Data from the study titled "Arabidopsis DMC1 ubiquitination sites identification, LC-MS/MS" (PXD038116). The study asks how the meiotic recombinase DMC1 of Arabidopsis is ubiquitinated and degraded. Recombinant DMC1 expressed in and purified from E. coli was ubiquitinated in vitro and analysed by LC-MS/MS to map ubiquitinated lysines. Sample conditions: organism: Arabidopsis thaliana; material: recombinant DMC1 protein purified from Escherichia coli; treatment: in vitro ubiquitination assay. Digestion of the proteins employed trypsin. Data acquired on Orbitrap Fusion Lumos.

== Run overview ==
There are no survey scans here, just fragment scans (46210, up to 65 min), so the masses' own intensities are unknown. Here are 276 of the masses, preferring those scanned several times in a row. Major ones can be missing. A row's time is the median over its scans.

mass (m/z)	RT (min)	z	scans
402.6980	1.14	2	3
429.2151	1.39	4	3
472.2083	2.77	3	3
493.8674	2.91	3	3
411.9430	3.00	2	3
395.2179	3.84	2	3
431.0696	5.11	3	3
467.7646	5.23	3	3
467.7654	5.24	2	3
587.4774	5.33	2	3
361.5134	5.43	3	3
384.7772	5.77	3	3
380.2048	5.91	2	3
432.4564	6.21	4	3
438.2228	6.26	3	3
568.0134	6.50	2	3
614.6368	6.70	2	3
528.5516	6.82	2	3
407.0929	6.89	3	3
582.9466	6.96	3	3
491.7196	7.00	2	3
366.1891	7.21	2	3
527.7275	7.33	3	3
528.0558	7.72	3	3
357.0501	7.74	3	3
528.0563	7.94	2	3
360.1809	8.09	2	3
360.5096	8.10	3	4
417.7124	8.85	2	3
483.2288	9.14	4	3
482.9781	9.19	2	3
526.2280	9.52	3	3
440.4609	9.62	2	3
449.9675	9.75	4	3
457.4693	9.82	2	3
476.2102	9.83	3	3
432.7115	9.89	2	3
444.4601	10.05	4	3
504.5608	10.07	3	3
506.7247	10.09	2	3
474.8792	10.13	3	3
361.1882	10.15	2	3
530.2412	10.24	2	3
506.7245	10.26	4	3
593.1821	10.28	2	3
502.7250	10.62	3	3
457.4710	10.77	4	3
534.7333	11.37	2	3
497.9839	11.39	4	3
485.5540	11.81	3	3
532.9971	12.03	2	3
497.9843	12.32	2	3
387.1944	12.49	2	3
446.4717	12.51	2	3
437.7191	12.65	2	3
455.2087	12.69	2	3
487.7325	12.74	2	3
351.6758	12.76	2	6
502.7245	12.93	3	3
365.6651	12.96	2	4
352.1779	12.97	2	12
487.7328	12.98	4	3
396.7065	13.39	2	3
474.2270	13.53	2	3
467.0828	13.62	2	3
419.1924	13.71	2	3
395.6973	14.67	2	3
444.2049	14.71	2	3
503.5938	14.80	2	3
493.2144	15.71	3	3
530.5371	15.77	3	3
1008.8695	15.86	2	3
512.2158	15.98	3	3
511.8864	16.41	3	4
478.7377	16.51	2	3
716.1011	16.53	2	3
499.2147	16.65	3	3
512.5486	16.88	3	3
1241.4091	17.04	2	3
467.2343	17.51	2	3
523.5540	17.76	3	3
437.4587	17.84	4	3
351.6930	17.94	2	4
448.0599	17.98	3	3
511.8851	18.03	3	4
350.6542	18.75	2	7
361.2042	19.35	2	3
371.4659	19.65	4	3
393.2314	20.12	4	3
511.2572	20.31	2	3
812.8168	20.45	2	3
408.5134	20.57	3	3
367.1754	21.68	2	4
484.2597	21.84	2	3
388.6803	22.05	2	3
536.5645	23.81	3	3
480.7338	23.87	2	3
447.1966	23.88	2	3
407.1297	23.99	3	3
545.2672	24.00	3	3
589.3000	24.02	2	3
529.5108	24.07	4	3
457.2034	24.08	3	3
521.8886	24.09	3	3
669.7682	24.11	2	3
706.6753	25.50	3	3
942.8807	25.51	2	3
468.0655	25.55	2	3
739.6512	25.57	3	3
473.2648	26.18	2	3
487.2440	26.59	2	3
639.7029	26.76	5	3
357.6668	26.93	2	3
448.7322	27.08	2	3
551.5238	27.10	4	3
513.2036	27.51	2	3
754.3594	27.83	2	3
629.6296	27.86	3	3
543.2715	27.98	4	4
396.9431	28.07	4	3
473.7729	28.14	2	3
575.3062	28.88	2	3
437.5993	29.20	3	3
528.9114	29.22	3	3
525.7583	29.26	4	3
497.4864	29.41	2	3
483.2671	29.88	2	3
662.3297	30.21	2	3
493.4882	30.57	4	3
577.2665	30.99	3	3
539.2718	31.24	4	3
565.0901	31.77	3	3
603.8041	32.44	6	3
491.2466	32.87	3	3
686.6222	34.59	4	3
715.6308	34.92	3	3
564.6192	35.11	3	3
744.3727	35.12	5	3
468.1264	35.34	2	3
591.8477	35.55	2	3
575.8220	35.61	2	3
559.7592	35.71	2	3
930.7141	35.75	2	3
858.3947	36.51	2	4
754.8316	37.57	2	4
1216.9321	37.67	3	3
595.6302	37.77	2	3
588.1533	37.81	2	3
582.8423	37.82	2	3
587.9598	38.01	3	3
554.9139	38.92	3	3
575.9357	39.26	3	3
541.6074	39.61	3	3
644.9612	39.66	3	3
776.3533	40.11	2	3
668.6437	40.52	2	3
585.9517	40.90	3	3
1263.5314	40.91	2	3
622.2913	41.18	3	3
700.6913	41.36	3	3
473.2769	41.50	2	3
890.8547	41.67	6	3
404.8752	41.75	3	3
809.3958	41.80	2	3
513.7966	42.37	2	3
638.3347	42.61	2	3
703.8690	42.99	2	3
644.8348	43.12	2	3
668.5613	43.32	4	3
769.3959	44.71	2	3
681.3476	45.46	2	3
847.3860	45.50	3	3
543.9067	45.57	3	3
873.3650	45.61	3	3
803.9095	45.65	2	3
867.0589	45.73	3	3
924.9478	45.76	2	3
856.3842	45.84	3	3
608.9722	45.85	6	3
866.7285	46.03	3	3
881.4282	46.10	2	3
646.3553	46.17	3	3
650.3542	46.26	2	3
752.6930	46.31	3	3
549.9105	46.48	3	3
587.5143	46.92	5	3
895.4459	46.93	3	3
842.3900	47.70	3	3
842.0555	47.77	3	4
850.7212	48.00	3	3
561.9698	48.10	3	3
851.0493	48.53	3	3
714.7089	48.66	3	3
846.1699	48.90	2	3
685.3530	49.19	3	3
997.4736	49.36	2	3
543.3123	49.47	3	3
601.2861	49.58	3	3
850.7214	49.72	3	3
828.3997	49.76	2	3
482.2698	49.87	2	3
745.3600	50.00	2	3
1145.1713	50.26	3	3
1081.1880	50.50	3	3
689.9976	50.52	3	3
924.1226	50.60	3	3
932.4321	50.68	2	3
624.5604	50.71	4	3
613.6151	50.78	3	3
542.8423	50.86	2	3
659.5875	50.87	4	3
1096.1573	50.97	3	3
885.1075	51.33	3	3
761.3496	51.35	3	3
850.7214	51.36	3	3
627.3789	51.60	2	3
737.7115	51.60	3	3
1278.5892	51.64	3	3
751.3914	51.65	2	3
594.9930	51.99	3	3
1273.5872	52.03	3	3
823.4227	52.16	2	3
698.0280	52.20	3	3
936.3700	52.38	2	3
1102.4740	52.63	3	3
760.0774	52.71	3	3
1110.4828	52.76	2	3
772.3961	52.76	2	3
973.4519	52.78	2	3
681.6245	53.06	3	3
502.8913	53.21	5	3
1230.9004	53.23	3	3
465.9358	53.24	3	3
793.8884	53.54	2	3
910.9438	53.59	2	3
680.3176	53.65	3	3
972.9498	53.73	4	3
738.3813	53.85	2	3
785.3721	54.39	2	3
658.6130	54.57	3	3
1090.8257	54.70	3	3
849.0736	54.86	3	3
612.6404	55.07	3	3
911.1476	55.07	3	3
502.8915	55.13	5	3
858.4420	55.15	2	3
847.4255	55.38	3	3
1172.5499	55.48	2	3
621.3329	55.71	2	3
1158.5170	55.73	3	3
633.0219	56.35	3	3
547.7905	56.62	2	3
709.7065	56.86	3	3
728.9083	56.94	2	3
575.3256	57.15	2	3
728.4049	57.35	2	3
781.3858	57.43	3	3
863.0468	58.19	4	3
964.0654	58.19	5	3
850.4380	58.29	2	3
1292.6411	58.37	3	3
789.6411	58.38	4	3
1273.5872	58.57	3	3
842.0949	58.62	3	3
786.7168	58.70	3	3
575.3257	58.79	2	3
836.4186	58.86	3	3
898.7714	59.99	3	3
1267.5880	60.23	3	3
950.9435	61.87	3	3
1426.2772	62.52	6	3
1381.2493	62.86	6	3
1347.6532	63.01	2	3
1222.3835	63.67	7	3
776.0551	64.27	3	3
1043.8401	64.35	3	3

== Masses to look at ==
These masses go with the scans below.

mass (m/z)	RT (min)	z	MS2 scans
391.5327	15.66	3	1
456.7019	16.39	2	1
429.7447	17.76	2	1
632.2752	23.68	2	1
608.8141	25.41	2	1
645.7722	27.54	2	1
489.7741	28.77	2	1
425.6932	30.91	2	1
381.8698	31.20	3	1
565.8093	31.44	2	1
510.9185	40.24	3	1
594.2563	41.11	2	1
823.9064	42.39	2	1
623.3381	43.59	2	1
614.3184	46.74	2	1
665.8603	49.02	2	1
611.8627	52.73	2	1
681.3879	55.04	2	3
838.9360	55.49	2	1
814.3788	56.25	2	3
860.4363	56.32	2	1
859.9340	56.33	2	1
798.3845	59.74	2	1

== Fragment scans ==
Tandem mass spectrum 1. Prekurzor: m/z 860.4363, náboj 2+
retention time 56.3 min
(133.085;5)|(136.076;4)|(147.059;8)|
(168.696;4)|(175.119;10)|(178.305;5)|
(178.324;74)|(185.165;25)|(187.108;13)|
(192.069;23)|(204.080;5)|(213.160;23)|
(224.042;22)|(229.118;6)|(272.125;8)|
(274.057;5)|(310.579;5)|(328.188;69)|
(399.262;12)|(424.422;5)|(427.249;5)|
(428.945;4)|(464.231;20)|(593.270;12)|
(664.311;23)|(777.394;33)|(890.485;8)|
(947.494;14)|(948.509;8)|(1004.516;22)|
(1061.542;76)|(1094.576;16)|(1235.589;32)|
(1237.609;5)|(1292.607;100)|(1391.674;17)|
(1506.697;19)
ID: VLDVGC[Propionamide]GGGILAESMAR at M+1 (confidence 0.99)
Peak identities: y(1)+ = 175.12, y(4)+ = 464.23, y(5)+ = 593.27, y(6)+ = 664.31, y(7)+ = 777.39, y(8)+ = 890.49, y(9)+ = 947.49, y(10)+ = 1004.52, y(11)+ = 1061.54, y(12)+ = 1235.59, y(13)+ = 1292.61, y(14)+ = 1391.67, y(15)+ = 1506.70, b(2)+ = 213.16, b(3)+ = 328.19, b(4)+ = 427.25, b(13)-H2O+ = 1237.61, a(2)+ = 185.17, a(4)+ = 399.26, int(LD) = 229.12, int(DVG) = 272.13

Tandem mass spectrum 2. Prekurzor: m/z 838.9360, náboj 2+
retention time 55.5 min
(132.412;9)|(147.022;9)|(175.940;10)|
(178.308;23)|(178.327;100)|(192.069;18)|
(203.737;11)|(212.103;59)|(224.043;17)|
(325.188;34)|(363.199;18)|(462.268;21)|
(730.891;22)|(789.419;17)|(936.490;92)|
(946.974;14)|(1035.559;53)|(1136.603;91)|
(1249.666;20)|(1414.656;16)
ID: TDPNLTVFNNVVTSR (confidence 0.99)
Peak identities: y(3)+ = 363.20, y(4)+ = 462.27, y(7)+ = 789.42, y(8)+ = 936.49, y(9)+ = 1035.56, y(10)+ = 1136.60, y(13)++ = 730.89, int(PN) = 212.10, int(PNL) = 325.19

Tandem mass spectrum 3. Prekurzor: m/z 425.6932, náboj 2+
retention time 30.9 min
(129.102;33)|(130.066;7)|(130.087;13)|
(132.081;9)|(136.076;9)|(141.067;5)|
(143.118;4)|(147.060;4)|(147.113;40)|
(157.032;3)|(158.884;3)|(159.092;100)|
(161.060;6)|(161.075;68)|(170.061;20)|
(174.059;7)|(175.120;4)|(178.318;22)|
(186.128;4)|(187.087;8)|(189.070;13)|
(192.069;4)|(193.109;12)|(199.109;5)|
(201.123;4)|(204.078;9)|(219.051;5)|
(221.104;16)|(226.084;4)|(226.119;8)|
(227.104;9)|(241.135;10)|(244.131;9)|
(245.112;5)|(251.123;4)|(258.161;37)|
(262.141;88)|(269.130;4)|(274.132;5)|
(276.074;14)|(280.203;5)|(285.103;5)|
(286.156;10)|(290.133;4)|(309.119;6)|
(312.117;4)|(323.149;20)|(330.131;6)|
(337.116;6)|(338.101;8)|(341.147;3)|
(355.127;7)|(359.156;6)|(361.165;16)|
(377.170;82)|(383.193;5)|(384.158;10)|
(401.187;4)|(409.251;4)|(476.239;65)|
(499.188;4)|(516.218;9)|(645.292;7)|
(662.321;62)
ID: GMWVDDK (confidence 0.95)
Peak identities: y(1)+ = 147.11, y(2)+ = 262.14, y(3)+ = 377.17, y(4)+ = 476.24, y(5)+ = 662.32, b(2)+ = 189.07, y(1)-H2O+ = 129.10, y(1)-NH3+ = 130.09, y(2)-H2O+ = 244.13, y(2)-NH3+ = 245.11, y(3)-H2O+ = 359.16, y(5)-NH3+ = 645.29, y(5)-NH3++ = 323.15, a(2)+ = 161.08, int(WV-CO) = 258.16, int(WV) = 286.16, int(VDD) = 330.13, int(WVD) = 401.19, immonium W = 159.09

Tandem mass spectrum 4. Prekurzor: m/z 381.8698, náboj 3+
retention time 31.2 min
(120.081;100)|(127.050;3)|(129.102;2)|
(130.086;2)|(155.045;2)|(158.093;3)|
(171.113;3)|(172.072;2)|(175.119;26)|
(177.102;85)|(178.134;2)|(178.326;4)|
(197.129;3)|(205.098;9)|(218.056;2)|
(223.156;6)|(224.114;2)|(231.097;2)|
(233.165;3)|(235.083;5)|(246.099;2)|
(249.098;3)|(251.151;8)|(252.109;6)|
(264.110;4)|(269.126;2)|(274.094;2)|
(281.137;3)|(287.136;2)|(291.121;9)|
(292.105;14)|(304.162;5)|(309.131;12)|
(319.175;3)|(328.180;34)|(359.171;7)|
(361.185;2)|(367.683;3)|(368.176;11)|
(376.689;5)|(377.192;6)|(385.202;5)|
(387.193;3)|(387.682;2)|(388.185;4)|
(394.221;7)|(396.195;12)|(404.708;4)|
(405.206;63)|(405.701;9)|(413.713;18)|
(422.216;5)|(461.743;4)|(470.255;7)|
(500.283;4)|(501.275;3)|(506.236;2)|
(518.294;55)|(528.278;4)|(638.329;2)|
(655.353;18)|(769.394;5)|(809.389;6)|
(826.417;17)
ID: GFIGNHLTER (confidence 0.99)
Peak identities: y(1)+ = 175.12, y(2)+ = 304.16, y(3)+ = 405.21, y(4)+ = 518.29, y(5)+ = 655.35, y(5)++ = 328.18, y(6)+ = 769.39, y(6)++ = 385.20, y(7)+ = 826.42, y(7)++ = 413.71, y(8)++ = 470.26, b(2)+ = 205.10, y(1)-NH3+ = 158.09, y(2)-NH3+ = 287.14, y(3)-NH3+ = 388.19, y(4)-H2O+ = 500.28, y(5)-NH3+ = 638.33, y(5)-H2O++ = 319.18, y(6)-NH3++ = 376.69, y(7)-NH3+ = 809.39, y(7)-H2O++ = 404.71, y(8)-NH3++ = 461.74, a(2)+ = 177.10, int(IG) = 171.11, int(GN) = 172.07, int(HL-CO) = 223.16, int(NH-CO) = 224.11, int(TE) = 231.10, int(HL) = 251.15, int(NH) = 252.11, int(GNH) = 309.13, int(IGNH) = 422.22, immonium F = 120.08

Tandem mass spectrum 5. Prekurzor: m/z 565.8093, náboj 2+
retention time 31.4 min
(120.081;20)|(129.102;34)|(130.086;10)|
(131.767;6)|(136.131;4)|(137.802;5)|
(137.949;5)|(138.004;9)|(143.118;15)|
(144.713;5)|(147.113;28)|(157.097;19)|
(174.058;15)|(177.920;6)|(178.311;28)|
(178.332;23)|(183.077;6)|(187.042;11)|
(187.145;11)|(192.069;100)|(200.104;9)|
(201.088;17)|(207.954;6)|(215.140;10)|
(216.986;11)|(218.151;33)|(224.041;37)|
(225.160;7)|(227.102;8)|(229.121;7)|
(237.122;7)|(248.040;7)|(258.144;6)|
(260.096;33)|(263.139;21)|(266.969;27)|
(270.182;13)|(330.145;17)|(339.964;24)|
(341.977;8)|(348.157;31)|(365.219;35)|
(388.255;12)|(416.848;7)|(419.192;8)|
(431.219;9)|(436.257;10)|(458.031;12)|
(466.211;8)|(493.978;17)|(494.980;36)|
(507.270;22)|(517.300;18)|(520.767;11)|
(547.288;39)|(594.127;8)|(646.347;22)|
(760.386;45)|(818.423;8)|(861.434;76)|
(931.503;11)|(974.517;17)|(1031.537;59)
ID: VGLTNEELQK (confidence 0.99)
Peak identities: y(1)+ = 147.11, y(3)+ = 388.26, y(4)+ = 517.30, y(5)+ = 646.35, y(6)+ = 760.39, y(7)+ = 861.43, y(7)++ = 431.22, y(8)+ = 974.52, y(9)+ = 1031.54, b(2)+ = 157.10, b(3)+ = 270.18, y(1)-NH3+ = 130.09, y(2)-NH3+ = 258.14, y(9)-H2O++ = 507.27, a(2)+ = 129.10

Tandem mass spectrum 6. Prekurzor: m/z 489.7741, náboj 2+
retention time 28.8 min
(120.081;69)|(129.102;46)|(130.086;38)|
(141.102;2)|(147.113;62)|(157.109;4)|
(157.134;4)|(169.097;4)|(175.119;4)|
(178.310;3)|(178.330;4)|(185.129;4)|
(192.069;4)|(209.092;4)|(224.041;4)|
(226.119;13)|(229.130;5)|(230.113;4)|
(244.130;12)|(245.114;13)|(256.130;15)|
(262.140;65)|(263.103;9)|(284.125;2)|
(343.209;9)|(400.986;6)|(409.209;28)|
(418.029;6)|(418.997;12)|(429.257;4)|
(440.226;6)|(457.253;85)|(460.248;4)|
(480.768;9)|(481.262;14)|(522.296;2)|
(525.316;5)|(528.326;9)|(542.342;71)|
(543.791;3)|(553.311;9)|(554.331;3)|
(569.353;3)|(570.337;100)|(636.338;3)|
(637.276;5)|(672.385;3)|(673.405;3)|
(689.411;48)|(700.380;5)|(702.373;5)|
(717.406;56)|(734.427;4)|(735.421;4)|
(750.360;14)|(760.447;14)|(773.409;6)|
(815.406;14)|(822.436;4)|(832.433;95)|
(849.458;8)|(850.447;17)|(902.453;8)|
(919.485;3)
ID: RSVNIFDK (confidence 0.99)
Peak identities: y(1)+ = 147.11, y(2)+ = 262.14, y(3)+ = 409.21, y(4)+ = 522.30, y(5)+ = 636.34, y(7)+ = 822.44, b(3)+ = 343.21, b(4)+ = 457.25, b(4)++ = 229.13, b(5)+ = 570.34, b(6)+ = 717.41, b(7)+ = 832.43, y(1)-H2O+ = 129.10, y(1)-NH3+ = 130.09, y(2)-H2O+ = 244.13, y(2)-NH3+ = 245.11, b(4)-NH3+ = 440.23, b(5)-NH3+ = 553.31, b(6)-NH3+ = 700.38, b(7)-NH3+ = 815.41, a(4)+ = 429.26, a(5)+ = 542.34, a(6)+ = 689.41, precursor-H2O++ = 480.77, precursor-NH3++ = 481.26, int(FD) = 263.10, immonium F = 120.08

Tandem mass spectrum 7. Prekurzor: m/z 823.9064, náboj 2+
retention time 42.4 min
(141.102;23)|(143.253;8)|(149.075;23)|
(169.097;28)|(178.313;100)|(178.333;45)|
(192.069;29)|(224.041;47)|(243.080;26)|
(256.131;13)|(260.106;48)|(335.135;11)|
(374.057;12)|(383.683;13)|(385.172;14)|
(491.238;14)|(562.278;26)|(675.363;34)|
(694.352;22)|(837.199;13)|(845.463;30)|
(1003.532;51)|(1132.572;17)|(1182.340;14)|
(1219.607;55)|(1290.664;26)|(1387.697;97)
ID: MQPASEGTGIIAGGAMR (confidence 0.99)
Peak identities: y(5)+ = 491.24, y(6)+ = 562.28, y(7)+ = 675.36, y(9)+ = 845.46, y(11)+ = 1003.53, y(12)+ = 1132.57, y(13)+ = 1219.61, y(15)+ = 1387.70, y(15)++ = 694.35, b(2)+ = 260.11, b(2)-NH3+ = 243.08, int(PA-CO) = 141.10, int(PA) = 169.10, int(PAS) = 256.13, int(PASE) = 385.17

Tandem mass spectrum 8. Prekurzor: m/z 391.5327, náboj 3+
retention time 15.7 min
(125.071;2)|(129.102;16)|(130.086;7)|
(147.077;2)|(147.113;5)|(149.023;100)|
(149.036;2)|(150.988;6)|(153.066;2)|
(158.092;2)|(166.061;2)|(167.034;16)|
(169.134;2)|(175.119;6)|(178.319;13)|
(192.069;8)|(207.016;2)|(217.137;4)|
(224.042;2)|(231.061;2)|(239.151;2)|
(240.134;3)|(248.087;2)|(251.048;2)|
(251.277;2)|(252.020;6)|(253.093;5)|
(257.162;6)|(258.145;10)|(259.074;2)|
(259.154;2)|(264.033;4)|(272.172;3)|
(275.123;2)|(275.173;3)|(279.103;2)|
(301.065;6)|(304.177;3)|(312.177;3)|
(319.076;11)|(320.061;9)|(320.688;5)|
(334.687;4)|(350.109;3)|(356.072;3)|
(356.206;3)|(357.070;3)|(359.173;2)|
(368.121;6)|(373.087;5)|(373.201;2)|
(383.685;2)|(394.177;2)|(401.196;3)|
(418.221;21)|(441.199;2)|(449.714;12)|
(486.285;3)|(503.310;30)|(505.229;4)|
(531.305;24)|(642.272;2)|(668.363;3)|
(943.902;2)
ID: RFNIHDDQK (confidence 0.99)
Peak identities: y(1)+ = 147.11, y(2)+ = 275.17, y(4)+ = 505.23, b(2)+ = 304.18, b(3)+ = 418.22, b(4)+ = 531.31, b(5)+ = 668.36, b(5)++ = 334.69, b(7)++ = 449.71, y(1)-H2O+ = 129.10, y(1)-NH3+ = 130.09, y(2)-H2O+ = 257.16, y(2)-NH3+ = 258.15, b(3)-NH3+ = 401.20, b(6)-NH3++ = 383.69, b(7)-NH3++ = 441.20, a(4)+ = 503.31, int(HDD) = 368.12

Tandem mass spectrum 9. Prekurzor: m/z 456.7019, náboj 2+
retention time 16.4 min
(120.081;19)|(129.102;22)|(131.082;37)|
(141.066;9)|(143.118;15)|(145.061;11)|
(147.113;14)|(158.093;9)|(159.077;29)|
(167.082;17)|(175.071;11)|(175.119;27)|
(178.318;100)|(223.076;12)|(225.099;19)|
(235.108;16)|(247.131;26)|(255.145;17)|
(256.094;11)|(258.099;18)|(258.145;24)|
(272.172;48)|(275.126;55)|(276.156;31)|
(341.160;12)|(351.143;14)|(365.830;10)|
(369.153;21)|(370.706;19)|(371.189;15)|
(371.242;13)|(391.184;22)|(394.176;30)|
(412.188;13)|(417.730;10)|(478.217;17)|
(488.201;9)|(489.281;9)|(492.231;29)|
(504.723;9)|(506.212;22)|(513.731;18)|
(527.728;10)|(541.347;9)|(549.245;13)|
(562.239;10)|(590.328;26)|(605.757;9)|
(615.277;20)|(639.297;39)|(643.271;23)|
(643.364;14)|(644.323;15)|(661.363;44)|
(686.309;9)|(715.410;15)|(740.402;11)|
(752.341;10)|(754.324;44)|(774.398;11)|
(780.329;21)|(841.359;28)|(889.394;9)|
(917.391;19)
ID: ASDFTDEK (confidence 0.99)
Peak identities: y(1)+ = 147.11, y(2)+ = 276.16, y(3)+ = 391.18, y(4)+ = 492.23, y(5)+ = 639.30, y(6)+ = 754.32, y(7)+ = 841.36, b(2)+ = 159.08, y(1)-H2O+ = 129.10, y(2)-H2O+ = 258.15, y(6)-NH3++ = 369.15, b(2)-H2O+ = 141.07, b(3)-H2O+ = 256.09, a(2)+ = 131.08, immonium F = 120.08

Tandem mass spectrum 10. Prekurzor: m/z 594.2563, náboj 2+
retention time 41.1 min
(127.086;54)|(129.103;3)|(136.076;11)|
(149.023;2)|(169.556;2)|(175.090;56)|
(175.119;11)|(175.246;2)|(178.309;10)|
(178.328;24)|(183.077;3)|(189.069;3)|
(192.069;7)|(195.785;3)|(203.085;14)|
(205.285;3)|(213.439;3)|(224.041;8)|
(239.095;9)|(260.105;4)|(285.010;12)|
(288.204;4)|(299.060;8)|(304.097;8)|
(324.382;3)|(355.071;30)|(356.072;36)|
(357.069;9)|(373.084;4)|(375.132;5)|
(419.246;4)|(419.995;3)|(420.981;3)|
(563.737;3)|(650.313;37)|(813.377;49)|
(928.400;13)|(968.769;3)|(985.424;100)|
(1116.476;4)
ID: AMGDYGC[Propionamide]MLR (confidence 0.99)
Peak identities: y(1)+ = 175.12, y(2)+ = 288.20, y(3)+ = 419.25, y(5)+ = 650.31, y(6)+ = 813.38, y(7)+ = 928.40, y(8)+ = 985.42, y(9)+ = 1116.48, b(2)+ = 203.09, b(3)+ = 260.11, b(4)+ = 375.13, a(2)+ = 175.09, int(MG) = 189.07, int(MGD) = 304.10, immonium Y = 136.08

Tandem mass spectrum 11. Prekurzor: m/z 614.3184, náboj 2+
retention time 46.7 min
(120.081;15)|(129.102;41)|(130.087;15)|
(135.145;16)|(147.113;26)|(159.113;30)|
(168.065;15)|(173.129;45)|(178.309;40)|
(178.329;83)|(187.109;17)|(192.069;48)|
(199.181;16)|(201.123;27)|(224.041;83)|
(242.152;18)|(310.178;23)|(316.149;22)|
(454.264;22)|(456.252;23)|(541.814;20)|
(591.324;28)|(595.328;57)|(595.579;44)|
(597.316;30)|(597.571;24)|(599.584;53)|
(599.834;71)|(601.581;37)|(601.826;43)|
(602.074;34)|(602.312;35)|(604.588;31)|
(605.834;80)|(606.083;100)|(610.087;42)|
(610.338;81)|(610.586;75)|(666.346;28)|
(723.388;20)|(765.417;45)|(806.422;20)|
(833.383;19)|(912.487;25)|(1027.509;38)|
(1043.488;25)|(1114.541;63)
ID: LSDFVEQVYK (confidence 0.99)
Peak identities: y(1)+ = 147.11, y(2)+ = 310.18, y(5)+ = 666.35, y(6)+ = 765.42, y(7)+ = 912.49, y(8)+ = 1027.51, y(9)+ = 1114.54, b(2)+ = 201.12, b(3)+ = 316.15, y(1)-H2O+ = 129.10, y(1)-NH3+ = 130.09, a(2)+ = 173.13, immonium F = 120.08

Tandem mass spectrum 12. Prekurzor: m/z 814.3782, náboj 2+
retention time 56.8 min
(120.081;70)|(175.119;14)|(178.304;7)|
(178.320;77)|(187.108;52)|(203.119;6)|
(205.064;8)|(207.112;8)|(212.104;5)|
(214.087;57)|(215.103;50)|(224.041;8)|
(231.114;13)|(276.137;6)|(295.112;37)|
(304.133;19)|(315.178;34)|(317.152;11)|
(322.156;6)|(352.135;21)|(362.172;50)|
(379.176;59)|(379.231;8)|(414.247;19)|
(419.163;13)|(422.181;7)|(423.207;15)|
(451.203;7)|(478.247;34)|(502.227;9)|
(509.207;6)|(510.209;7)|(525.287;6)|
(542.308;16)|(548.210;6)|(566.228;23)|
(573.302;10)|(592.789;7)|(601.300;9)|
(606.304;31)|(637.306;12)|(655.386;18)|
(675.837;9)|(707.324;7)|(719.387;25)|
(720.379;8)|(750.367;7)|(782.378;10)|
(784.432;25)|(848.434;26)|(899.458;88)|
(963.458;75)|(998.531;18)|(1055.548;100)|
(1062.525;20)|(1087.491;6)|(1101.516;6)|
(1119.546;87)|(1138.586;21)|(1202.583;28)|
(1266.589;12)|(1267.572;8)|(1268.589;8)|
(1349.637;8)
ID: DVFM[Oxidation]GVDELQVGM[Oxidation]R (confidence 0.99)
Peak identities: y(1)+ = 175.12, y(2)+ = 322.16, y(3)+ = 379.18, y(4)+ = 478.25, y(5)+ = 606.30, y(6)+ = 719.39, y(7)+ = 848.43, y(8)+ = 963.46, y(9)+ = 1062.53, y(10)+ = 1119.55, y(11)+ = 1266.59, y(12)++ = 707.32, b(2)+ = 215.10, b(3)+ = 362.17, b(4)+ = 509.21, b(5)+ = 566.23, y(3)-CH4SO+ = 315.18, y(4)-CH4SO+ = 414.25, y(5)-CH4SO+ = 542.31, y(6)-CH4SO+ = 655.39, y(7)-CH4SO+ = 784.43, y(8)-CH4SO+ = 899.46, y(9)-CH4SO+ = 998.53, y(10)-CH4SO+ = 1055.55, y(11)-CH4SO+ = 1202.58, b(5)-CH4SO+ = 502.23, b(6)-CH4SO+ = 601.30, a(2)+ = 187.11, precursor-CH4SO++ = 782.38, int(M[Oxidation]G) = 205.06, int(FM[Oxidation]) = 295.11, int(M[Oxidation]GV) = 304.13, int(FM[Oxidation]G) = 352.14, int(M[Oxidation]GVD) = 419.16, int(VFM[Oxidation]G) = 451.20, immonium F = 120.08

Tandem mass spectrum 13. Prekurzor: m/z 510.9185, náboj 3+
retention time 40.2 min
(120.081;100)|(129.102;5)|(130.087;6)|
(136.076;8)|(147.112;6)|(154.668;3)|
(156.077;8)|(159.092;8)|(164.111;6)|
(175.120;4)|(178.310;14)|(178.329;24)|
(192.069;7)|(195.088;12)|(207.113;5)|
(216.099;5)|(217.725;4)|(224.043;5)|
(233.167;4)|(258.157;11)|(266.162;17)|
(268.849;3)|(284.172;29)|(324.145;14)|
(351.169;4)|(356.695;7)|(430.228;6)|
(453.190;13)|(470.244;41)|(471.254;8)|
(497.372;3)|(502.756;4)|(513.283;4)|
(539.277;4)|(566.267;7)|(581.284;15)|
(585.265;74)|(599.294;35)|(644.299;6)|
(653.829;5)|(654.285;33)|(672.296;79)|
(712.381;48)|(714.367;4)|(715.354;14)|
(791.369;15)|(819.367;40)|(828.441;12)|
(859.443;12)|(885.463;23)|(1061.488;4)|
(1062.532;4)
ID: RTPDDSFLEWHK (confidence 0.99)
Peak identities: y(1)+ = 147.11, y(2)+ = 284.17, y(4)+ = 599.29, y(5)+ = 712.38, y(5)++ = 356.70, y(6)+ = 859.44, y(6)++ = 430.23, b(2)+ = 258.16, b(5)+ = 585.27, b(6)+ = 672.30, b(7)+ = 819.37, b(9)+ = 1061.49, y(1)-H2O+ = 129.10, y(1)-NH3+ = 130.09, y(2)-H2O+ = 266.16, y(4)-H2O+ = 581.28, b(6)-H2O+ = 654.29, a(6)+ = 644.30, a(7)+ = 791.37, int(WH) = 324.15, int(EWH) = 453.19, immonium F = 120.08, immonium W = 159.09

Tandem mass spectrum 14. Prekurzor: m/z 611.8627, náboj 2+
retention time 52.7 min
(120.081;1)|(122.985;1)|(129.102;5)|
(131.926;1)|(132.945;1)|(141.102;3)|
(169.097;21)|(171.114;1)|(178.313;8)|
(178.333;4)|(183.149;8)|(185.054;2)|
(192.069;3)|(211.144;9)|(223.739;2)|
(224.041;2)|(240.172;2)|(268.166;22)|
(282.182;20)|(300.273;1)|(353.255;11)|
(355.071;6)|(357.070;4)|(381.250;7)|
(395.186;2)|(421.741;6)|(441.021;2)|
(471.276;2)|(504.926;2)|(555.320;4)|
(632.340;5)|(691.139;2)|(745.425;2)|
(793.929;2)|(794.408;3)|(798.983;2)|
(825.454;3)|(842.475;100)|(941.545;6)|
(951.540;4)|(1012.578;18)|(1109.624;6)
ID: IPAVPLTELNR (confidence 0.99)
Peak identities: y(5)+ = 632.34, y(6)+ = 745.43, y(7)+ = 842.48, y(7)++ = 421.74, y(8)+ = 941.55, y(8)++ = 471.28, y(9)+ = 1012.58, y(10)+ = 1109.62, y(10)++ = 555.32, b(2)+ = 211.14, b(3)+ = 282.18, b(4)+ = 381.25, y(7)-NH3+ = 825.45, a(2)+ = 183.15, a(4)+ = 353.26, int(PA-CO) = 141.10, int(PA) = 169.10, int(AV) = 171.11, int(PAV) = 268.17

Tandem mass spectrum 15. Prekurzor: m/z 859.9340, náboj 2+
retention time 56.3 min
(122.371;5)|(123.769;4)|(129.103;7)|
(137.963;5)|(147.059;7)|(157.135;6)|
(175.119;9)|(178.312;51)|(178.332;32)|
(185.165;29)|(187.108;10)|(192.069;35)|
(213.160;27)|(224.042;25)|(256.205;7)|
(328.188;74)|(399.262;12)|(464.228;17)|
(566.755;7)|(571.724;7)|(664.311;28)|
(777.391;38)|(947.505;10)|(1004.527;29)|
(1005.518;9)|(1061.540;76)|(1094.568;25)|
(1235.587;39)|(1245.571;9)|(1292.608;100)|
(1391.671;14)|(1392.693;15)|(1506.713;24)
ID: VLDVGC[Propionamide]GGGILAESMAR (confidence 0.99)
Peak identities: y(1)+ = 175.12, y(4)+ = 464.23, y(6)+ = 664.31, y(7)+ = 777.39, y(9)+ = 947.51, y(10)+ = 1004.53, y(11)+ = 1061.54, y(12)+ = 1235.59, y(13)+ = 1292.61, y(14)+ = 1391.67, y(15)+ = 1506.71, b(2)+ = 213.16, b(3)+ = 328.19, a(2)+ = 185.17

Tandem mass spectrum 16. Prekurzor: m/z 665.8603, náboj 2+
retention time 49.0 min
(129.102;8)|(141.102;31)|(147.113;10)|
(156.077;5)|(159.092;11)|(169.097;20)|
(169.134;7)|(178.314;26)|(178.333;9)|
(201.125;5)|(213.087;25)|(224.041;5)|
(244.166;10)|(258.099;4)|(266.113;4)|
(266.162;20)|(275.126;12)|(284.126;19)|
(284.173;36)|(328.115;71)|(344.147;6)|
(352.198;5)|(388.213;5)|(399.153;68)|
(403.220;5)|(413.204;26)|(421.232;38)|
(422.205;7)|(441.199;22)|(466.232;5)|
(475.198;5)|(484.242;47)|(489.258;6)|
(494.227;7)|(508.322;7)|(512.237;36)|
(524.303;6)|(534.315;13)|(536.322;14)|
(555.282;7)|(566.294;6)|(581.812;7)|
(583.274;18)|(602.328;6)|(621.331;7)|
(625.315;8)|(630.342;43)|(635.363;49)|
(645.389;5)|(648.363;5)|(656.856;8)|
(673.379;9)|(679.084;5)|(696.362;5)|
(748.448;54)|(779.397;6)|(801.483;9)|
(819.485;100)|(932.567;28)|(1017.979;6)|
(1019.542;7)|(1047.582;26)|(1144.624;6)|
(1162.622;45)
ID: APDDIAITLHHK (confidence 0.99)
Peak identities: y(1)+ = 147.11, y(2)+ = 284.17, y(3)+ = 421.23, y(4)+ = 534.32, y(5)+ = 635.36, y(6)+ = 748.45, y(7)+ = 819.49, y(8)+ = 932.57, y(9)+ = 1047.58, y(9)++ = 524.30, y(10)+ = 1162.62, y(10)++ = 581.81, y(11)++ = 630.34, b(2)+ = 169.10, b(3)+ = 284.13, b(4)+ = 399.15, b(5)+ = 512.24, b(6)+ = 583.27, b(7)+ = 696.36, y(1)-H2O+ = 129.10, y(2)-H2O+ = 266.16, y(3)-H2O+ = 403.22, y(7)-H2O+ = 801.48, y(10)-H2O+ = 1144.62, y(11)-H2O++ = 621.33, b(3)-H2O+ = 266.11, b(5)-H2O+ = 494.23, b(8)-H2O+ = 779.40, a(2)+ = 141.10, a(5)+ = 484.24, a(6)+ = 555.28, precursor-H2O++ = 656.86, int(PD) = 213.09, int(HH) = 275.13, int(PDD) = 328.12, int(DDI) = 344.15, int(TLH) = 352.20, int(PDDI) = 441.20, int(TLHH) = 489.26

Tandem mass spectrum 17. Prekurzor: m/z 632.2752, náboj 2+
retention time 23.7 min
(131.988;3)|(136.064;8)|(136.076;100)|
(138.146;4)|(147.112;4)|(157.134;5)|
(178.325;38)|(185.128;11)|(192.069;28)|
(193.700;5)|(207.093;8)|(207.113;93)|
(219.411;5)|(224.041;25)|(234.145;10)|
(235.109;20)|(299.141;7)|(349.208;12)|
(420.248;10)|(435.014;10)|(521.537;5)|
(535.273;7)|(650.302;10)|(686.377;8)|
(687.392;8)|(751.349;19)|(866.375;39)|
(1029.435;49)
ID: AYYDTDDATTK (confidence 0.99)
Peak identities: y(1)+ = 147.11, y(3)+ = 349.21, y(4)+ = 420.25, y(5)+ = 535.27, y(6)+ = 650.30, y(7)+ = 751.35, y(8)+ = 866.38, y(9)+ = 1029.44, b(2)+ = 235.11, a(2)+ = 207.11, immonium Y = 136.08

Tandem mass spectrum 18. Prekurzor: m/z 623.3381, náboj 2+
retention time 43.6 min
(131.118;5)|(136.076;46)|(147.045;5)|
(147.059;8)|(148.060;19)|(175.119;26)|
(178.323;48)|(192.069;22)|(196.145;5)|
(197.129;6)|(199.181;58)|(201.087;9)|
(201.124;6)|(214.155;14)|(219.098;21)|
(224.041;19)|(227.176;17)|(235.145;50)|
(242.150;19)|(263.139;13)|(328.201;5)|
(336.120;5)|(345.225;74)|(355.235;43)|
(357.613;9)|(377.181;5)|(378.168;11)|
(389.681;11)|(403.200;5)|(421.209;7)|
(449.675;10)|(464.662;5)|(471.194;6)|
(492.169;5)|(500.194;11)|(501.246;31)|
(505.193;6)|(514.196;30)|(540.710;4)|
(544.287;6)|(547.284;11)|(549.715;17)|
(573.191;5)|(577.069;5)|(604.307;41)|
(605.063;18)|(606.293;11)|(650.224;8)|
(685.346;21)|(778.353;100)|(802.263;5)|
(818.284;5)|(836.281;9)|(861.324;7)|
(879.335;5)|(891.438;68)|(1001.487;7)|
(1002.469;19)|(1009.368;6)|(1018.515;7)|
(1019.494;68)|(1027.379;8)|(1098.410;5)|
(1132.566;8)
ID: IIQIC[Propionamide]GGLSDR (confidence 0.99)
Peak identities: y(1)+ = 175.12, y(3)+ = 377.18, y(5)+ = 547.28, y(6)+ = 604.31, y(7)+ = 778.35, y(7)++ = 389.68, y(8)+ = 891.44, y(9)+ = 1019.49, b(2)+ = 227.18, b(3)+ = 355.24, y(9)-H2O+ = 1001.49, y(9)-NH3+ = 1002.47, y(9)-H2O++ = 501.25, a(2)+ = 199.18, int(LS) = 201.12, int(IQ-CO) = 214.16, int(IQ) = 242.15

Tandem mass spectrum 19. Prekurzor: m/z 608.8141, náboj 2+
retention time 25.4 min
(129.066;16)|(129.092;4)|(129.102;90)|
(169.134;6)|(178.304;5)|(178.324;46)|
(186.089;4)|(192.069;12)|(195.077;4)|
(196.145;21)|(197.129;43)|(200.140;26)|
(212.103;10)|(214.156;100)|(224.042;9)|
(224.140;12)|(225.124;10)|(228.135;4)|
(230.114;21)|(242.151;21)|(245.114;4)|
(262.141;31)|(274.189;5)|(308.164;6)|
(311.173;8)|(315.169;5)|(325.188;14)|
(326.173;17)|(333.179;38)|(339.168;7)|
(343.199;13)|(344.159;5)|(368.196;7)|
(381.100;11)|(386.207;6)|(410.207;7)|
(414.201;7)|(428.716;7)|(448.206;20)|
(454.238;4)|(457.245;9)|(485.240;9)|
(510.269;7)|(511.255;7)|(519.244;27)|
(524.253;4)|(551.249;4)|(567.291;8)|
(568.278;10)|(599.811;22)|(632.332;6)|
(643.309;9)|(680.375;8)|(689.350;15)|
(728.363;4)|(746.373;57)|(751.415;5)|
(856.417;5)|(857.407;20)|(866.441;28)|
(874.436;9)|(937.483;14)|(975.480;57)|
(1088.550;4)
ID: QITQGGIADAKD (confidence 0.99)
Peak identities: y(2)+ = 262.14, y(3)+ = 333.18, y(4)+ = 448.21, y(5)+ = 519.24, y(6)+ = 632.33, y(7)+ = 689.35, y(8)+ = 746.37, y(9)+ = 874.44, y(10)+ = 975.48, b(2)+ = 242.15, b(3)+ = 343.20, y(2)-NH3+ = 245.11, y(3)-H2O+ = 315.17, y(8)-H2O+ = 728.36, y(9)-H2O+ = 856.42, y(9)-NH3+ = 857.41, y(9)-H2O++ = 428.72, b(2)-H2O+ = 224.14, b(2)-NH3+ = 225.12, b(3)-H2O+ = 325.19, b(3)-NH3+ = 326.17, b(5)-H2O+ = 510.27, b(5)-NH3+ = 511.26, b(6)-H2O+ = 567.29, b(6)-NH3+ = 568.28, b(7)-H2O+ = 680.38, b(8)-H2O+ = 751.42, b(9)-H2O+ = 866.44, b(10)-H2O+ = 937.48, a(2)+ = 214.16, precursor-H2O++ = 599.81, int(QG) = 186.09, int(AK) = 200.14, int(TQ-H2O) = 212.10, int(GGI) = 228.14, int(TQ) = 230.11, int(TQGG) = 344.16, int(ADAK) = 386.21

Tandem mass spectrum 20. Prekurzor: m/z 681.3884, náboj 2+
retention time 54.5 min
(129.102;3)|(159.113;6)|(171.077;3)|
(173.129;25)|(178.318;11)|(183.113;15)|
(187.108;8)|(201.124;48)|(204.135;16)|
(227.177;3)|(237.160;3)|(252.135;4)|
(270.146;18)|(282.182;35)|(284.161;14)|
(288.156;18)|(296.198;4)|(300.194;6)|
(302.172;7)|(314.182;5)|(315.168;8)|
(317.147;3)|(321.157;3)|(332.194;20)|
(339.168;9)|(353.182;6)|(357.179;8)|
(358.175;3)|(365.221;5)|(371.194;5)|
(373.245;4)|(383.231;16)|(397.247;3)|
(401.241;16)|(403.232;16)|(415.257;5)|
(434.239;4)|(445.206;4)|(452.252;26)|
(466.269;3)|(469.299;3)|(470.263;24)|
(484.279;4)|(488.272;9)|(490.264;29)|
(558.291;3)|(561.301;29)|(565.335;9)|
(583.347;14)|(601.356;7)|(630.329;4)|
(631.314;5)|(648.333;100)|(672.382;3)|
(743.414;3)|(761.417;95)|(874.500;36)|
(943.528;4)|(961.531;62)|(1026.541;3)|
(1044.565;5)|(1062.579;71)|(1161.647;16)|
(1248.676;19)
ID: ISVTSLISASAQGK (confidence 0.99)
Peak identities: y(2)+ = 204.14, y(3)+ = 332.19, y(4)+ = 403.23, y(5)+ = 490.26, y(6)+ = 561.30, y(7)+ = 648.33, y(8)+ = 761.42, y(9)+ = 874.50, y(10)+ = 961.53, y(11)+ = 1062.58, y(12)+ = 1161.65, y(13)+ = 1248.68, b(2)+ = 201.12, b(3)+ = 300.19, b(4)+ = 401.24, b(5)+ = 488.27, b(6)+ = 601.36, y(1)-H2O+ = 129.10, y(2)-NH3+ = 187.11, y(3)-H2O+ = 314.18, y(3)-NH3+ = 315.17, y(8)-H2O+ = 743.41, y(10)-H2O+ = 943.53, y(11)-H2O+ = 1044.57, b(2)-H2O+ = 183.11, b(3)-H2O+ = 282.18, b(4)-H2O+ = 383.23, b(5)-H2O+ = 470.26, b(6)-H2O+ = 583.35, a(2)+ = 173.13, a(4)+ = 373.25, precursor-H2O++ = 672.38, int(LI) = 227.18, int(SVT-H2O) = 270.15, int(TSL-H2O) = 284.16, int(SVT) = 288.16, int(TSL) = 302.17, int(SASA) = 317.15, int(ASAQ) = 358.18, int(TSLI) = 415.26

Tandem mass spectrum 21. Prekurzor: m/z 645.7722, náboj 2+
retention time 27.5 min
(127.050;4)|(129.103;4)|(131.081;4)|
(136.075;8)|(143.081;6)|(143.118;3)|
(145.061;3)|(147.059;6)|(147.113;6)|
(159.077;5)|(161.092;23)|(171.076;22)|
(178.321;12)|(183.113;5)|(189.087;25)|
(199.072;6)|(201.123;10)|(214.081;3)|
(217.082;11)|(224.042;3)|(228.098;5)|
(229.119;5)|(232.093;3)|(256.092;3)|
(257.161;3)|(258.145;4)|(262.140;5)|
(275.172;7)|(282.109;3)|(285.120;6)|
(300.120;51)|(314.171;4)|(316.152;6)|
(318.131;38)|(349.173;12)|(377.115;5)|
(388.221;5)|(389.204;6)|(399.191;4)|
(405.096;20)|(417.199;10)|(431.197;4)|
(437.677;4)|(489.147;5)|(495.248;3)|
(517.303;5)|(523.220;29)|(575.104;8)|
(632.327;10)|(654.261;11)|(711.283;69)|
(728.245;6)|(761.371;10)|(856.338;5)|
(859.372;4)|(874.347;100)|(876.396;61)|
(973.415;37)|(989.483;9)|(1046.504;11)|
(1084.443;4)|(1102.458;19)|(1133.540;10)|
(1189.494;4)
ID: TSEVYGMC[Propionamide]SDK (confidence 0.99)
Peak identities: y(1)+ = 147.11, y(2)+ = 262.14, y(3)+ = 349.17, y(4)+ = 523.22, y(5)+ = 654.26, y(6)+ = 711.28, y(7)+ = 874.35, y(7)++ = 437.68, y(8)+ = 973.42, y(9)+ = 1102.46, y(10)+ = 1189.49, b(2)+ = 189.09, b(3)+ = 318.13, b(4)+ = 417.20, y(1)-H2O+ = 129.10, y(7)-H2O+ = 856.34, y(9)-H2O+ = 1084.44, b(2)-H2O+ = 171.08, b(3)-H2O+ = 300.12, b(4)-H2O+ = 399.19, a(2)+ = 161.09, a(4)+ = 389.20, int(SE-H2O) = 199.07, int(EV-CO) = 201.12, int(SE) = 217.08, int(EV) = 229.12, int(SEV) = 316.15, int(C[Propionamide]SD) = 377.12, immonium Y = 136.08

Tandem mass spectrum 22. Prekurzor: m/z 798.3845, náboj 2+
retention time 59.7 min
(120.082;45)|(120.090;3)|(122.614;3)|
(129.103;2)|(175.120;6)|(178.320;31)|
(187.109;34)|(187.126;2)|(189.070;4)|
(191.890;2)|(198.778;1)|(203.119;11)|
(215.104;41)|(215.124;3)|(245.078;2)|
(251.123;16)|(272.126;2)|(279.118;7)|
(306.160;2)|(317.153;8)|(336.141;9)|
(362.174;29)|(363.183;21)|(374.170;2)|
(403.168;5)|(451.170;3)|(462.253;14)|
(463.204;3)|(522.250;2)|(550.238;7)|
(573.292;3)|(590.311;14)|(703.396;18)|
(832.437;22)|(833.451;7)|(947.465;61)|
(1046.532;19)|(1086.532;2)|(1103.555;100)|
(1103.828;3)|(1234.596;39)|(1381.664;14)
Against scan 12, this peptide measures about 31.99 Da lighter. Shared peaks include that scan's b(2)+, b(3)+ and y(1)+. Moved by the same mass: that scan's y(11)+ to 1234.60.
ID: DVFMGVDELQVGMR (confidence 0.99)
Peak identities: y(1)+ = 175.12, y(2)+ = 306.16, y(3)+ = 363.18, y(4)+ = 462.25, y(5)+ = 590.31, y(6)+ = 703.40, y(7)+ = 832.44, y(8)+ = 947.47, y(9)+ = 1046.53, y(10)+ = 1103.56, y(11)+ = 1234.60, y(12)+ = 1381.66, b(2)+ = 215.10, b(3)+ = 362.17, b(5)+ = 550.24, y(5)-NH3+ = 573.29, y(10)-NH3+ = 1086.53, a(2)+ = 187.11, int(MG) = 189.07, int(DE) = 245.08, int(FM-CO) = 251.12, int(GVD) = 272.13, int(FM) = 279.12, int(FMG) = 336.14, int(MGVD) = 403.17, immonium F = 120.08

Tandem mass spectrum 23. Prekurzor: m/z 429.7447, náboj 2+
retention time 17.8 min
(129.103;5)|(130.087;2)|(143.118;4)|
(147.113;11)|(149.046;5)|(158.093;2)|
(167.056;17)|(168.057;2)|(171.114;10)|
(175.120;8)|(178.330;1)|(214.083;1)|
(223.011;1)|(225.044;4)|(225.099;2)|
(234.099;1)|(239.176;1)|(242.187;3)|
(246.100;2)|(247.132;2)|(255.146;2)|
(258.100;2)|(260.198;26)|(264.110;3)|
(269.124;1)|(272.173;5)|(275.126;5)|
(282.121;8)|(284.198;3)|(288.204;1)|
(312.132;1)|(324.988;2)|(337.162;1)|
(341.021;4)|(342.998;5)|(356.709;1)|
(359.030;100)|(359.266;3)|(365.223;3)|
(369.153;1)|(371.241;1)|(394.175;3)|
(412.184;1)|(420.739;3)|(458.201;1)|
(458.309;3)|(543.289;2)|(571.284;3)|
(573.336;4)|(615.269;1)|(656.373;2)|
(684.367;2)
ID: ERDGILR (confidence 0.90)
Peak identities: y(1)+ = 175.12, y(2)+ = 288.20, y(4)+ = 458.31, y(5)+ = 573.34, y(6)++ = 365.22, b(4)+ = 458.20, b(5)+ = 571.28, b(6)+ = 684.37, y(1)-NH3+ = 158.09, y(6)-NH3++ = 356.71, b(2)-NH3+ = 269.12, a(5)+ = 543.29, a(6)+ = 656.37, precursor-H2O++ = 420.74

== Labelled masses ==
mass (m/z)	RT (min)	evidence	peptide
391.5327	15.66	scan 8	RFNIHDDQK
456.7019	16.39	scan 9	ASDFTDEK
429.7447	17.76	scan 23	ERDGILR
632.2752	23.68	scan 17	AYYDTDDATTK
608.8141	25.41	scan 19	QITQGGIADAKD
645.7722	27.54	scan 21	TSEVYGMC[Propionamide]SDK
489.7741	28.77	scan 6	RSVNIFDK
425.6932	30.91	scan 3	GMWVDDK
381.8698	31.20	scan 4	GFIGNHLTER
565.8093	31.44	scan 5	VGLTNEELQK
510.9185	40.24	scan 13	RTPDDSFLEWHK
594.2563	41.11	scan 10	AMGDYGC[Propionamide]MLR
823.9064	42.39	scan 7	MQPASEGTGIIAGGAMR
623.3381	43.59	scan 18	IIQIC[Propionamide]GGLSDR
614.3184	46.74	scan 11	LSDFVEQVYK
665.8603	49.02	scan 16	APDDIAITLHHK
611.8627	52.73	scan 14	IPAVPLTELNR
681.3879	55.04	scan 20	ISVTSLISASAQGK
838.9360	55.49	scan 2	TDPNLTVFNNVVTSR
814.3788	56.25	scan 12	DVFM[Oxidation]GVDELQVGM[Oxidation]R
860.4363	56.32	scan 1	VLDVGC[Propionamide]GGGILAESMAR at M+1
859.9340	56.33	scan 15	VLDVGC[Propionamide]GGGILAESMAR
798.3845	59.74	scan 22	DVFMGVDELQVGMR